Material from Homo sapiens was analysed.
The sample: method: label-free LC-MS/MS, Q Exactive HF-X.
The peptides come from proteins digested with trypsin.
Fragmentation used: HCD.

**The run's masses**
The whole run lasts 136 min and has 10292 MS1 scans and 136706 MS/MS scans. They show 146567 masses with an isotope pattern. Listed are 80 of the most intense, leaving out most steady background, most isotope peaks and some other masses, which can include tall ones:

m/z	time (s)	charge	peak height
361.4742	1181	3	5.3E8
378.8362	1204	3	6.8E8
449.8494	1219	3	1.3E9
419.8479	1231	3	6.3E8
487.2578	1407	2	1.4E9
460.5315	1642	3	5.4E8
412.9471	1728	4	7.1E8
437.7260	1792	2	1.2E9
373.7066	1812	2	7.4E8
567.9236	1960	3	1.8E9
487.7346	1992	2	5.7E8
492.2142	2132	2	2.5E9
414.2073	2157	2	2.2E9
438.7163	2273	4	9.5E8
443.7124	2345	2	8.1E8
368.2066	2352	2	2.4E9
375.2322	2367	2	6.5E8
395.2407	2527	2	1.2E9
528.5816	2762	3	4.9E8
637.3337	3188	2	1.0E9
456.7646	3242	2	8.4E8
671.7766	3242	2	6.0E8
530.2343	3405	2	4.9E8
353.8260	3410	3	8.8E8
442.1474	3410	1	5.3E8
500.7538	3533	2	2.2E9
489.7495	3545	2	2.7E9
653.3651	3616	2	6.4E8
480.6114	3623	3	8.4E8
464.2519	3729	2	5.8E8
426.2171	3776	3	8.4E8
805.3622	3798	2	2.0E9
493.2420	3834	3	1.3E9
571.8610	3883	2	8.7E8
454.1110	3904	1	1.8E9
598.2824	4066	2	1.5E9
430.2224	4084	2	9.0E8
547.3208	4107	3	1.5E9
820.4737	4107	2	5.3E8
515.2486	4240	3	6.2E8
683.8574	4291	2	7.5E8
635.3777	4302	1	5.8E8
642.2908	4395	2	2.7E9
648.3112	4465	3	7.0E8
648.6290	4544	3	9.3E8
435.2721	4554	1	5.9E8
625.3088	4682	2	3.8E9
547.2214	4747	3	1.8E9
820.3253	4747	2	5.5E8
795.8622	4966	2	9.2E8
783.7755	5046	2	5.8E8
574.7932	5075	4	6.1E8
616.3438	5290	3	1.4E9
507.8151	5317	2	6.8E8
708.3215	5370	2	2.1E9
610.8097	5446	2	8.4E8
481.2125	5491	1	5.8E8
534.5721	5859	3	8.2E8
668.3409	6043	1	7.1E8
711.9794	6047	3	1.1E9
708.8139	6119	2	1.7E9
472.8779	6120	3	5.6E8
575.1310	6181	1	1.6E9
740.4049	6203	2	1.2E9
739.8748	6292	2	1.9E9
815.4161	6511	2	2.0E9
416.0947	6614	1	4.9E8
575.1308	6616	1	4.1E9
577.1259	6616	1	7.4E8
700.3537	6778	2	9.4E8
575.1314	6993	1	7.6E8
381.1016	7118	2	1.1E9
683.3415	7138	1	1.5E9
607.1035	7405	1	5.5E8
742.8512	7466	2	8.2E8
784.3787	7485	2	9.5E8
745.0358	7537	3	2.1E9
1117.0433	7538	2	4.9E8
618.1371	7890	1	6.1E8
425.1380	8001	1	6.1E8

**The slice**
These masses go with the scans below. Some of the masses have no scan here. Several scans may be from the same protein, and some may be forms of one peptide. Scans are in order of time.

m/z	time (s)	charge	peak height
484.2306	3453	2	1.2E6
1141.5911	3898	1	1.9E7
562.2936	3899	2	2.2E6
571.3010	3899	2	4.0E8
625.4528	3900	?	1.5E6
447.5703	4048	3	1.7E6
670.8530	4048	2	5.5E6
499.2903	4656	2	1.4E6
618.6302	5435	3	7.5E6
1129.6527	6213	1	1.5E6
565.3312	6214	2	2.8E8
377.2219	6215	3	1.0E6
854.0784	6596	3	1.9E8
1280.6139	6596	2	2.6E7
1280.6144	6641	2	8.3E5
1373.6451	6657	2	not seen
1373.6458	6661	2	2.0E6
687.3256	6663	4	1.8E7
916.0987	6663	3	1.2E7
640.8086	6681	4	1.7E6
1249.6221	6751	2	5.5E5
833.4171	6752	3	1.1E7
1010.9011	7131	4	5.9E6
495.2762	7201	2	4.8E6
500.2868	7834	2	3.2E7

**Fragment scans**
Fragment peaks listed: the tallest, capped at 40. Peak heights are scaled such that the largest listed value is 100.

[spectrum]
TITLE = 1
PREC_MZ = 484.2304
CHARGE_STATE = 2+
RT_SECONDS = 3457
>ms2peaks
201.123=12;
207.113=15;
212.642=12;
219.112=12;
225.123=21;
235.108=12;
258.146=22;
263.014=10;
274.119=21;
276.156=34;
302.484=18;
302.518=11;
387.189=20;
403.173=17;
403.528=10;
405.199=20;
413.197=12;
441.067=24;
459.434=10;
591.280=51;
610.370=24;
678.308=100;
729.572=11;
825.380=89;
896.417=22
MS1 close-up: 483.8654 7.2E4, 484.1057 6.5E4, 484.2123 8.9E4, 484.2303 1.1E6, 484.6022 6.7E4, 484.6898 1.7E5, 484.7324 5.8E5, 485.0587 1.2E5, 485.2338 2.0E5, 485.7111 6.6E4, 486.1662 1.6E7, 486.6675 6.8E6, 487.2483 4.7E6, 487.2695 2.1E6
Shortlist:
* AAFSWEEK, probability 99%
Source protein: Hemopexin (HPX, P02790)
Labelled peaks: y_5 678.308 | y_6 825.380 | y_4 591.280 | y_2 276.156 | y_2-18 258.146 | y_7 896.417 | internal-SW 274.119 | y_3-18 387.189 | y_3 405.199 | internal-FS-28 207.113 | internal-AF 219.112 | y_6^2 413.197 | internal-FS 235.108

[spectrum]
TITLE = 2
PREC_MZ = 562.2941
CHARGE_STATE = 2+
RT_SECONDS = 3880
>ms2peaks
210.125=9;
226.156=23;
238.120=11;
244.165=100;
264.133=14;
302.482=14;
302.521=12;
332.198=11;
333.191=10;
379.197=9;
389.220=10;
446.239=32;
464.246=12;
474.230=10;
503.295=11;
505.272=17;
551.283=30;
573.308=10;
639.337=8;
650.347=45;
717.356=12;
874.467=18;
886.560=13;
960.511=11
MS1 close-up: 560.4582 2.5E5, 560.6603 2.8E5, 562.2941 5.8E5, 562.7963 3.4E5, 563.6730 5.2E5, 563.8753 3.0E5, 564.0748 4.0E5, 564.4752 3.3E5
Shortlist:
* GGYT(-18.01)LVSGYPK, probability 85%
* none of these, probability 15%
Source protein: Hemopexin (HPX, P02790)
Labelled peaks: y_2 244.165 | y_6 650.347 | y_4-18 446.239 | y_5 551.283 | y_2-18 226.156 | y_9^2 505.272 | b_8 717.356 | y_4 464.246 | b_5 474.230 | y_3-18 389.220 | b_6 573.308

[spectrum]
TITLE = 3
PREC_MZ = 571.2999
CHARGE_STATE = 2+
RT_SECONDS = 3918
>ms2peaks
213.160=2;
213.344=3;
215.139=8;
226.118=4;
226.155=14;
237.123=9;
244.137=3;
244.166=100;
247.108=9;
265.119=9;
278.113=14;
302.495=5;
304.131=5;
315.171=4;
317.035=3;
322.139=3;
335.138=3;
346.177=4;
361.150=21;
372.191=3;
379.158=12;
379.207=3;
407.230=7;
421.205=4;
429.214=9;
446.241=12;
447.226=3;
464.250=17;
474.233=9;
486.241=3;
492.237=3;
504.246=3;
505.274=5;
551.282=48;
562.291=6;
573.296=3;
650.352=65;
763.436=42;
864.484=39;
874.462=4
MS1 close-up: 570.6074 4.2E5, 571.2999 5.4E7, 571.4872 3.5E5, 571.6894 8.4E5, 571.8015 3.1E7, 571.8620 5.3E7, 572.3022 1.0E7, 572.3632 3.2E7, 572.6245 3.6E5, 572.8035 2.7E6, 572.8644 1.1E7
Relative to scan 2, this peptide measures about 18.01 Da heavier. Shared peaks include scan 2's y_2, y_4, y_5 and y_6.
Shortlist:
* GGYTLVSGYPK, probability 99%
Source protein: Hemopexin (HPX, P02790)
Labelled peaks: y_2 244.166 | y_6 650.352 | y_5 551.282 | y_7 763.436 | y_8 864.484 | b_4-18 361.150 | y_4 464.250 | b_3 278.113 | y_2-18 226.155 | y_4-18 446.241 | b_4 379.158 | b_5-18 474.233 | internal-YT-28 237.123 | internal-YT 265.119 | internal-YT-18 247.108 | internal-TL 215.139 | y_3 407.230 | parent-18^2 562.291 | internal-GYT-18 304.131 | y_9-18^2 505.274 | internal-GYT 322.139 | y_4-17 447.226 | internal-LV 213.160

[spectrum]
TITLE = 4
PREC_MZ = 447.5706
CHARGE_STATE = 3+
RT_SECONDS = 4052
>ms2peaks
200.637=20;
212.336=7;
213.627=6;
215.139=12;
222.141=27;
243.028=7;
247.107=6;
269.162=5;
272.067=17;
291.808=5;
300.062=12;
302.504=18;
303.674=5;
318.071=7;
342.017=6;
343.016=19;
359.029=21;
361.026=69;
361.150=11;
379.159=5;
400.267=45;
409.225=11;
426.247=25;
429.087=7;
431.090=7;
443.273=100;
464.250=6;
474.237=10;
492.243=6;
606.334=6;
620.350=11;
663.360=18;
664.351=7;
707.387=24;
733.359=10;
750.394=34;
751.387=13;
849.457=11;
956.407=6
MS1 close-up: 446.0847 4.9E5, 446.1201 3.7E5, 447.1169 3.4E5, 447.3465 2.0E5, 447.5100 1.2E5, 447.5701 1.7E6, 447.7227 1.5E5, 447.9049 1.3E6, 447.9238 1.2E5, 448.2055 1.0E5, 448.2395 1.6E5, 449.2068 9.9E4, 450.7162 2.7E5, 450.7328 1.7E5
Relative to scan 3, the neutral mass is about 199.10 Da heavier. Shared peaks include scan 3's b_4. Shifted by that mass: scan 3's y_2 to 443.273 (y_3 here), y_3 to 606.334 (y_4 here), y_4 to 663.360 (y_5 here), y_5 to 750.394 (y_6 here), y_6 to 849.457 (y_7 here).
Shortlist:
* GGYTLVSGYPK(+43.01)R, probability 90%
Source protein: Hemopexin (HPX, P02790)
Labelled peaks: y_3 443.273 | y_6 750.394 | y_3^2 222.141 | y_3-17 426.247 | y_5 663.360 | internal-TL 215.139 | b_4-18 361.150 | y_7 849.457 | b_5-18 474.237 | y_6-17 733.359 | b_5 492.243 | a_5 464.250 | y_3-17^2 213.627 | y_4 606.334 | y_4^2 303.674 | b_4 379.159 | internal-PK(+43.01) 269.162

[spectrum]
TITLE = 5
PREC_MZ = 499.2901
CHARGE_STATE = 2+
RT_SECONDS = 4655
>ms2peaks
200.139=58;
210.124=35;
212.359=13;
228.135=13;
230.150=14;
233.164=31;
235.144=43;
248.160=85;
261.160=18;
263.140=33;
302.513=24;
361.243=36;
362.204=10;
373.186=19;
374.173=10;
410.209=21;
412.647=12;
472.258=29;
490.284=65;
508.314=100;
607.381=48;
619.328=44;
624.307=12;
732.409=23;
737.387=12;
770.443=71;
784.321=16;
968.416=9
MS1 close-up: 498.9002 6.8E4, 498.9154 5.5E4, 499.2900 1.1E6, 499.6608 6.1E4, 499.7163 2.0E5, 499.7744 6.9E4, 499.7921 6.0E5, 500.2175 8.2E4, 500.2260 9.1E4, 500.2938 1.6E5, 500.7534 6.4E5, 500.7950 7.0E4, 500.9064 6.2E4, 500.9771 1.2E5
Shortlist:
* QVYVFLTK, probability 99%
Source protein: Hemopexin (HPX, P02790)
Labelled peaks: y_4 508.314 | y_2 248.160 | y_6 770.443 | parent-18^2 490.284 | a_2 200.139 | y_5 607.381 | b_5-18 619.328 | internal-VY-28 235.144 | y_3 361.243 | b_2-18 210.124 | internal-VY 263.140 | internal-FL-28 233.164 | b_4-18 472.258 | b_6-18 732.409 | internal-YVF 410.209 | b_3-18 373.186 | internal-FL 261.160 | y_2-18 230.150 | b_2 228.135 | b_3-17 374.173

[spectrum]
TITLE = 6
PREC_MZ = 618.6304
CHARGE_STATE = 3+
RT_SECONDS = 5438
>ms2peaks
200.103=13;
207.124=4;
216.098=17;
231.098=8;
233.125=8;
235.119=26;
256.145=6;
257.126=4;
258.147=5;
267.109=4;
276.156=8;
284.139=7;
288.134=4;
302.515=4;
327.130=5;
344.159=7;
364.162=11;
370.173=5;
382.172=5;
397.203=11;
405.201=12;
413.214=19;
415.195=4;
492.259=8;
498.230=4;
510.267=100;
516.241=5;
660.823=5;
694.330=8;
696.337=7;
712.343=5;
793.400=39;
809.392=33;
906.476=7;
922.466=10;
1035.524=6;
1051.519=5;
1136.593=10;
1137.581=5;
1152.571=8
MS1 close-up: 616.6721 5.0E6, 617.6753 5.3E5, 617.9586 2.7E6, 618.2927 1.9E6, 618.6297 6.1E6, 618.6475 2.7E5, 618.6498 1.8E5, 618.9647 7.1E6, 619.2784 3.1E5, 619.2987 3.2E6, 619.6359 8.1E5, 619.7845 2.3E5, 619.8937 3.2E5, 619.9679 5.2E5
Shortlist: unassigned

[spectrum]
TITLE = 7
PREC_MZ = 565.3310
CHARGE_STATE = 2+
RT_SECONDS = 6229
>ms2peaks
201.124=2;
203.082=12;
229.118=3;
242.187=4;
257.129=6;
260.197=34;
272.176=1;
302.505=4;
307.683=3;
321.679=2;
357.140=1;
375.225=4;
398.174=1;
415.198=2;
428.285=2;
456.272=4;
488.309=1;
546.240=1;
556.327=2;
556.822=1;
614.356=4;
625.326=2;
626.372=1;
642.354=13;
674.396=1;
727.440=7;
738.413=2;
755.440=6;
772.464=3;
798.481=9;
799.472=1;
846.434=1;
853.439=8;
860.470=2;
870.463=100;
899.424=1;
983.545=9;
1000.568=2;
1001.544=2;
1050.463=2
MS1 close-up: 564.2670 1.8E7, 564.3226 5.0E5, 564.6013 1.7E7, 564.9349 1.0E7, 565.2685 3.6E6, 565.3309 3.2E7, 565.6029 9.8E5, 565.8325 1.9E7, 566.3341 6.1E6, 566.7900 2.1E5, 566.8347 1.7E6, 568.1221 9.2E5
Shortlist:
* RLWWLDLK, probability 99%
Source protein: Hemopexin (HPX, P02790)
Labelled peaks: b_6 870.463 | y_2 260.197 | b_4 642.354 | b_7 983.545 | b_6-17 853.439 | a_5 727.440 | b_5 755.440 | y_3 375.225 | b_3 456.272 | y_2-18 242.187 | a_4 614.356 | internal-LD 229.118 | internal-LD-28 201.124 | parent-18^2 556.327 | y_6 860.470 | b_4^2 321.679 | b_5-17 738.413 | b_4-17 625.326 | internal-WLD 415.198 | y_5 674.396 | y_4 488.309 | parent-17^2 556.822

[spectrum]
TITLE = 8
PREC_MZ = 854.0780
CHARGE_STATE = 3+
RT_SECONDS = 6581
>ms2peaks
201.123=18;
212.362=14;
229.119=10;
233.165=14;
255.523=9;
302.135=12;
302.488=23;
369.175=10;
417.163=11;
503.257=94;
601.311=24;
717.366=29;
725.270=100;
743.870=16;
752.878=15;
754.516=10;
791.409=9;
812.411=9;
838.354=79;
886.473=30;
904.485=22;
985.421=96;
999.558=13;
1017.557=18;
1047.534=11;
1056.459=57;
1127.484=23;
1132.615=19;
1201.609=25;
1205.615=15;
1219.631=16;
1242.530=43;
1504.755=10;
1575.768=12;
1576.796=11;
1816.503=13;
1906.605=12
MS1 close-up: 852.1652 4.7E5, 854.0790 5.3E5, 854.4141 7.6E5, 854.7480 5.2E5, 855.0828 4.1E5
Shortlist:
* EVGTPHGIILDSVDAAFIC(+119.00)PGSSR, probability 90%
Source protein: Hemopexin (HPX, P02790)
Labelled peaks: y_6 725.270 | y_8 985.421 | y_5 503.257 | y_7 838.354 | y_9 1056.459 | y_11 1242.530 | b_9-18 886.473 | b_14^2 717.366 | b_12-18 1201.609 | b_12-18^2 601.311 | y_10 1127.484 | b_9 904.485 | b_11 1132.615 | a_2 201.123 | b_10 1017.557 | b_15-18^2 743.870 | b_12 1219.631 | b_15^2 752.878 | b_10-18 999.558 | internal-DSV 302.135 | internal-DSVD 417.163 | b_4-18 369.175 | b_2 229.119 | b_15 1504.755 | b_8 791.409

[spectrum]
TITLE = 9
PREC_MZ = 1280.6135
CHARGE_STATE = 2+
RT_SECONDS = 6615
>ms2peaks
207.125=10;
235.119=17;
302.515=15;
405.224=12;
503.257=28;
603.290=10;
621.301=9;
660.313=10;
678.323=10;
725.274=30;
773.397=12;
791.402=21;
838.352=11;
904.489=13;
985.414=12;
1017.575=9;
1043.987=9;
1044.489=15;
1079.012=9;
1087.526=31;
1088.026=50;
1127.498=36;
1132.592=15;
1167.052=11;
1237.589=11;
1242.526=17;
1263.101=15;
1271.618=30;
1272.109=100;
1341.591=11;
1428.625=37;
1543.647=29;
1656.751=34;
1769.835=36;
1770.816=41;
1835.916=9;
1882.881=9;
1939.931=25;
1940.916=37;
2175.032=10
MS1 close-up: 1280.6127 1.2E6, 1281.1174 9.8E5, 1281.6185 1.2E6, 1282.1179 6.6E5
Same neutral mass as scan 8, in a different charge state. Shared peaks include scan 8's b_10, b_11, y_5, y_6, y_7, y_8, y_10 and y_11.
Shortlist:
* EVGTPHGIILDSVDAAFIC(+119.00)PGSSR, probability 90%
Source protein: Hemopexin (HPX, P02790)
Labelled peaks: parent-17^2 1272.109 | y_20^2+i 1088.026 | y_13 1428.625 | y_10 1127.498 | y_16 1769.835 | y_15 1656.751 | y_20^2 1087.526 | parent-18^2 1271.618 | y_6 725.274 | y_14 1543.647 | y_5 503.257 | y_18 1939.931 | b_8 791.402 | y_11 1242.526 | internal-PH 235.119 | b_11 1132.592 | b_9 904.489 | b_8-18 773.397 | y_8 985.414 | internal-PHGI 405.224 | y_12 1341.591 | y_7 838.352 | b_7 678.323 | internal-PH-28 207.125 | b_6-18 603.290 | b_7-18 660.313 | y_20-17^2 1079.012 | b_6 621.301 | b_10 1017.575 | y_17 1882.881

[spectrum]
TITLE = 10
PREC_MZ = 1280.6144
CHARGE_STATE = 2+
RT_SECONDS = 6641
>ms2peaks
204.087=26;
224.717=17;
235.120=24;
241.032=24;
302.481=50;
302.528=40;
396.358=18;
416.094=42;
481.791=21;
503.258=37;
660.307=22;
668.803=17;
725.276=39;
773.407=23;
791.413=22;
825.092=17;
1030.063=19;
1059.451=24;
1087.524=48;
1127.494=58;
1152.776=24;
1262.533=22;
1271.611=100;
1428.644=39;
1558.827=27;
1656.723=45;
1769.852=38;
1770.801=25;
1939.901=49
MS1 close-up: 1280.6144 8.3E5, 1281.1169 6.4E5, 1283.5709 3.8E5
Shortlist:
* EVGTPHGIILDSVDAAFIC(+119.00)PGSSR, probability 40%
* none of these, probability 60%
Source protein: Hemopexin (HPX, P02790), if the peptide is right
Labelled peaks: parent-18^2 1271.611 | y_10 1127.494 | y_18 1939.901 | y_20^2 1087.524 | y_15 1656.723 | y_6 725.276 | y_13 1428.644 | y_16 1769.852 | y_5 503.258 | internal-PH 235.120 | b_8-18 773.407 | b_7-18 660.307 | b_8 791.413

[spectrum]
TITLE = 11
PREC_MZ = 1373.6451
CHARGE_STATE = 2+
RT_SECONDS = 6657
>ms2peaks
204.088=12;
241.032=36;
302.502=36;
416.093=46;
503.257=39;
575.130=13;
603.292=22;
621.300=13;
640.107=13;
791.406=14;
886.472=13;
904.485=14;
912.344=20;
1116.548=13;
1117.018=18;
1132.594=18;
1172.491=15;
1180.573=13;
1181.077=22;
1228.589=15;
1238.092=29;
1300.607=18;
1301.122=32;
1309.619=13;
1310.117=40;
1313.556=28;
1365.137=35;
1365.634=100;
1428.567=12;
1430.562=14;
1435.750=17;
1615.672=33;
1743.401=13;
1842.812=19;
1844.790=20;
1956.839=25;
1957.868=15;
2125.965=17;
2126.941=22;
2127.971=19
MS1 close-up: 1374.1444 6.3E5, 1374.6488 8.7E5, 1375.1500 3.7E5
Shortlist:
* EVGTPHGIILDSVDAAFIC(+305.07)PGSSR, probability 40%
* none of these, probability 60%
Source protein: Hemopexin (HPX, P02790), if the peptide is right
Labelled peaks: parent-17^2+i 1365.634 | y_5 503.257 | parent-17^2 1365.137 | y_10 1313.556 | y_20^2+i 1181.077 | b_6-18 603.292 | y_15 1842.812 | b_11 1132.594 | y_23-17^2 1300.607 | y_18 2125.965 | b_8 791.406 | b_9 904.485 | b_9-18 886.472 | y_20^2 1180.573 | b_6 621.300 | y_11 1428.567

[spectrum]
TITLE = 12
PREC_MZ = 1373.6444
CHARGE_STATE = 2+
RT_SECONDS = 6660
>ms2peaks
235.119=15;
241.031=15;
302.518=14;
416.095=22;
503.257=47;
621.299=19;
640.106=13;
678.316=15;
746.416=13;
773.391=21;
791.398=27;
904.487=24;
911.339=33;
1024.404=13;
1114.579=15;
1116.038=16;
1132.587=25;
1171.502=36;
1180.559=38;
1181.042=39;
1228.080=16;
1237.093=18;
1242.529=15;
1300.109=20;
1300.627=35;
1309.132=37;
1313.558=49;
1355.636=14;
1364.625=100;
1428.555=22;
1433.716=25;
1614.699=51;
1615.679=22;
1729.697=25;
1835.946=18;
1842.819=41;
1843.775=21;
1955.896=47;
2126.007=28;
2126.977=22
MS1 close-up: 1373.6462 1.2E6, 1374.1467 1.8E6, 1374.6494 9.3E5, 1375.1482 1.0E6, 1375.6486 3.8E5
Relative to scan 9, this peptide measures about 186.06 Da heavier. The peaks in common include that scan's b_6, b_7, b_8, b_9, b_11 and y_5. Moved by the same mass: that scan's y_6 to 911.339, y_7 to 1024.404, y_8 to 1171.502, y_10 to 1313.558, y_13 to 1614.699.
Shortlist:
* EVGTPHGIILDSVDAAFIC(+305.07)PGSSR, probability 90%
Source protein: Hemopexin (HPX, P02790)
Labelled peaks: parent-18^2 1364.625 | y_13 1614.699 | y_10 1313.558 | y_5 503.257 | y_16 1955.896 | y_15 1842.819 | y_20^2 1180.559 | y_23^2 1309.132 | y_8 1171.502 | y_23-17^2 1300.627 | y_6 911.339 | y_18 2126.007 | b_8 791.398 | y_14 1729.697 | b_14 1433.716 | b_11 1132.587 | b_9 904.487 | b_8-18 773.391 | y_23-18^2 1300.109 | b_6 621.299 | b_18 1835.946 | y_9 1242.529 | b_7 678.316 | internal-PH 235.119 | b_11-18 1114.579 | y_7 1024.404

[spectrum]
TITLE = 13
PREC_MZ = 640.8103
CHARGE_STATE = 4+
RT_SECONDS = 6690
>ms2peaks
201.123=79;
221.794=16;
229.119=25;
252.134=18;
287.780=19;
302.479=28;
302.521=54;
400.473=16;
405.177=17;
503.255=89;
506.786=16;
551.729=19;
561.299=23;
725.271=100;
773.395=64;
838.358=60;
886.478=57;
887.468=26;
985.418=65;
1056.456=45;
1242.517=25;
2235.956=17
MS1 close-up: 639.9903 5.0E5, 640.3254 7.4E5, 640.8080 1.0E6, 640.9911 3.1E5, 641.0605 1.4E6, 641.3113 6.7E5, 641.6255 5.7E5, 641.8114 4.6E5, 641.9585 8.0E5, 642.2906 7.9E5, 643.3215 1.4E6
Shortlist:
* EVGTPHGIILDSVDAAFIC(+119.00)PGSSR, probability 40%
* none of these, probability 60%
Source protein: Hemopexin (HPX, P02790), if the peptide is right
Labelled peaks: y_6 725.271 | y_5 503.255 | a_2 201.123 | y_8 985.418 | b_8-18 773.395 | y_7 838.358 | b_9-18 886.478 | y_9 1056.456 | b_2 229.119 | y_11 1242.517 | y_5^2 252.134 | internal-DAAF 405.177

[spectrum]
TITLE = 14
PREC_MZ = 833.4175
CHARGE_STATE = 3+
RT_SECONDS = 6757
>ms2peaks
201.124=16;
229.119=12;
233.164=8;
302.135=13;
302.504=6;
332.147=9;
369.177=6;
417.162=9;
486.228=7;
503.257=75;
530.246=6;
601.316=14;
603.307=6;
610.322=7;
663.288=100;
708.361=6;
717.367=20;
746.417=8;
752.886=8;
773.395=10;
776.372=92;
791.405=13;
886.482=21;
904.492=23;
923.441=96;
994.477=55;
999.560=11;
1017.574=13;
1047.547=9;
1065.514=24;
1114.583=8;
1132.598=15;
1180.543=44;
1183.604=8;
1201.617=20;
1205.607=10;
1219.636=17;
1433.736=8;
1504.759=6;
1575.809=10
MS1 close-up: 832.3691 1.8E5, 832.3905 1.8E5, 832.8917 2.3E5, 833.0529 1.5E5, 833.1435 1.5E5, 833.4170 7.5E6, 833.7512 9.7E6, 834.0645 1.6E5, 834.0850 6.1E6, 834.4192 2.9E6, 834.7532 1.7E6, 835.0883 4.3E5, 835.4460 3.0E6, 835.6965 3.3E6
Compared with scan 8, the neutral mass is about 61.98 Da lighter. Recurring here: that scan's b_9, b_10, b_11, b_12, b_14^2, b_15, b_15^2 and y_5. Moved by the same mass: scan 8's y_6 to 663.288, y_7 to 776.372, y_8 to 923.441, y_9 to 994.477, y_10 to 1065.514.
Shortlist:
* EVGTPHGIILDSVDAAFIC(+57.02)PGSSR, probability 99%
Source protein: Hemopexin (HPX, P02790)
Labelled peaks: y_6 663.288 | y_8 923.441 | y_7 776.372 | y_5 503.257 | y_9 994.477 | y_11 1180.543 | y_10 1065.514 | b_9 904.492 | b_9-18 886.482 | b_14^2 717.367 | b_12-18 1201.617 | b_12 1219.636 | a_2 201.124 | b_11 1132.598 | b_12-18^2 601.316 | internal-DSV 302.135 | b_10 1017.574 | b_8 791.405 | b_2 229.119 | b_10-18 999.560 | b_16 1575.809 | b_8-18 773.395 | y_6^2 332.147 | internal-DSVD 417.162 | b_15^2 752.886 | b_14 1433.736 | b_11-18 1114.583 | y_5-17 486.228 | b_12^2 610.322 | b_15 1504.759 | b_4-18 369.177 | b_14-18^2 708.361

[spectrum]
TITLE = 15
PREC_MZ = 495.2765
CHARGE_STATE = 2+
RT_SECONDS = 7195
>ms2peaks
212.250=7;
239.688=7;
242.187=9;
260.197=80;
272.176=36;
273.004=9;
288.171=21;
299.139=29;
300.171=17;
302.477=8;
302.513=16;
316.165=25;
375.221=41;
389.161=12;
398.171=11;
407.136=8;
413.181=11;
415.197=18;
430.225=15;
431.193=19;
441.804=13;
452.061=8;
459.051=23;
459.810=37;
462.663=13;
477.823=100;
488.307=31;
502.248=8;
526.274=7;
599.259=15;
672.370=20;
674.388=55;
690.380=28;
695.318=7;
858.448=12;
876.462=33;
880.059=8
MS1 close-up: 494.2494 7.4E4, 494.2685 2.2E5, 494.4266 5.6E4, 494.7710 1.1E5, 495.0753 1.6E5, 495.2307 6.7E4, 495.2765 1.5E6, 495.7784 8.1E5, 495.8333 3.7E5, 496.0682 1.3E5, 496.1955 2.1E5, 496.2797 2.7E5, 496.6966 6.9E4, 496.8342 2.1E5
Against scan 7, the neutral mass is about 140.11 Da lighter. Shared peaks include that scan's y_2, y_3, y_4 and y_5. Moved by the same mass: scan 7's b_3 to 316.165 (b_2 here), b_4 to 502.248 (b_3 here).
Shortlist:
* LW(+15.99)WLDLK, probability 65%
* LWW(+15.99)LDLK, probability 10%
* none of these, probability 25%
Too few site-determining ions to place the modification firmly.
Source protein: Hemopexin (HPX, P02790), if the peptide is right
Labelled peaks, assuming the first: y_2 260.197 | y_5 674.388 | y_3 375.221 | y_6 876.462 | y_4 488.307 | b_2 316.165 | a_2 288.171 | internal-WLD 415.197 | y_6-17^2 430.225 | y_6-18 858.448 | y_2-18 242.187 | b_3 502.248

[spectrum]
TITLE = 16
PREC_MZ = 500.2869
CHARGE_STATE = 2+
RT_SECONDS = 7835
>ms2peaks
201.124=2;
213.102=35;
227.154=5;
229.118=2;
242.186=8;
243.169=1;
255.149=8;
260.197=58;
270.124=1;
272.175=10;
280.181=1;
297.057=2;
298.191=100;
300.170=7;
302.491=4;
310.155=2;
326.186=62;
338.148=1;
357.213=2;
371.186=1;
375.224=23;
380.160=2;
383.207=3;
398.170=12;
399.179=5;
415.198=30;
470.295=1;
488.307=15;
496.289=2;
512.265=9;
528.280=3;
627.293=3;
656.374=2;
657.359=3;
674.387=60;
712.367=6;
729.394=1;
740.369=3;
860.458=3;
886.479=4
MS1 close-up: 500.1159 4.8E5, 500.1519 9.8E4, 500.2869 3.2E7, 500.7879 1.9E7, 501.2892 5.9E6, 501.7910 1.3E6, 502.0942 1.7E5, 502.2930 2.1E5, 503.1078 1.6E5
Relative to scan 7, this peptide measures about 130.09 Da lighter. Shared peaks include scan 7's y_2, y_3, y_4, y_5 and y_6. Moved by the same mass: that scan's b_3 to 326.186 (b_2 here), b_4 to 512.265 (b_3 here), b_6 to 740.369 (b_5 here).
Shortlist:
* (+26.02)-LWWLDLK, probability 85%
* none of these, probability 15%
Source protein: Hemopexin (HPX, P02790)
Labelled peaks: a_2 298.191 | b_2 326.186 | y_5 674.387 | y_2 260.197 | internal-WLD 415.198 | y_3 375.224 | y_4 488.307 | internal-WL-28 272.175 | b_3 512.265 | y_2-18 242.186 | internal-WL 300.170 | internal-WLDL 528.280 | y_5-17 657.359 | y_6 860.458 | b_5 740.369 | internal-LD 229.118 | y_5-18 656.374 | internal-LD-28 201.124 | y_3-18 357.213 | y_2-17 243.169 | y_4-18 470.295

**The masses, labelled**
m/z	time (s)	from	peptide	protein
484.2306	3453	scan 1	AAFSWEEK	HPX
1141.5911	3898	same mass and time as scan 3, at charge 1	GGYTLVSGYPK	HPX
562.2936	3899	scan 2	GGYT(-18.01)LVSGYPK	HPX
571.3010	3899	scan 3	GGYTLVSGYPK	HPX
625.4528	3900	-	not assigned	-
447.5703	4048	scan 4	GGYTLVSGYPK(+43.01)R	HPX
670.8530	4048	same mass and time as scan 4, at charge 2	GGYTLVSGYPK(+43.01)R	HPX
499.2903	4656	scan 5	QVYVFLTK	HPX
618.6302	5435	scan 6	not assigned	-
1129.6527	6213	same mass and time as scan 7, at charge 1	RLWWLDLK	HPX
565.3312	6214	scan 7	RLWWLDLK	HPX
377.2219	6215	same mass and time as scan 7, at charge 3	RLWWLDLK	HPX
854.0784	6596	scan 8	EVGTPHGIILDSVDAAFIC(+119.00)PGSSR	HPX
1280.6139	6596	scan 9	EVGTPHGIILDSVDAAFIC(+119.00)PGSSR	HPX
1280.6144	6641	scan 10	EVGTPHGIILDSVDAAFIC(+119.00)PGSSR (only a guess)	HPX, if the peptide is right
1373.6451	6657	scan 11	EVGTPHGIILDSVDAAFIC(+305.07)PGSSR (only a guess)	HPX, if the peptide is right
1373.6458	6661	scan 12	EVGTPHGIILDSVDAAFIC(+305.07)PGSSR	HPX
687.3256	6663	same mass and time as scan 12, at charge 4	EVGTPHGIILDSVDAAFIC(+305.07)PGSSR	HPX
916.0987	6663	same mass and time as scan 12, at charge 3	EVGTPHGIILDSVDAAFIC(+305.07)PGSSR	HPX
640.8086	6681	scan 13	EVGTPHGIILDSVDAAFIC(+119.00)PGSSR (only a guess)	HPX, if the peptide is right
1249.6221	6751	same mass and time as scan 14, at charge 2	EVGTPHGIILDSVDAAFIC(+57.02)PGSSR	HPX
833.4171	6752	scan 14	EVGTPHGIILDSVDAAFIC(+57.02)PGSSR	HPX
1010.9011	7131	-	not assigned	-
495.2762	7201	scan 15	LW(+15.99)WLDLK (uncertain)	HPX, if the peptide is right
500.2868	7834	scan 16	(+26.02)-LWWLDLK	HPX

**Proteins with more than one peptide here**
- Scans 1, 2, 3, 4, 5, 7, 8, 9, 12, 14 and 16: 7 peptides of Hemopexin (HPX, P02790). These scans cover residues 310-317, 325-344, 348-371 and 379-386 of its 462 residues. Scans 10, 11, 13 and 15 may belong here too.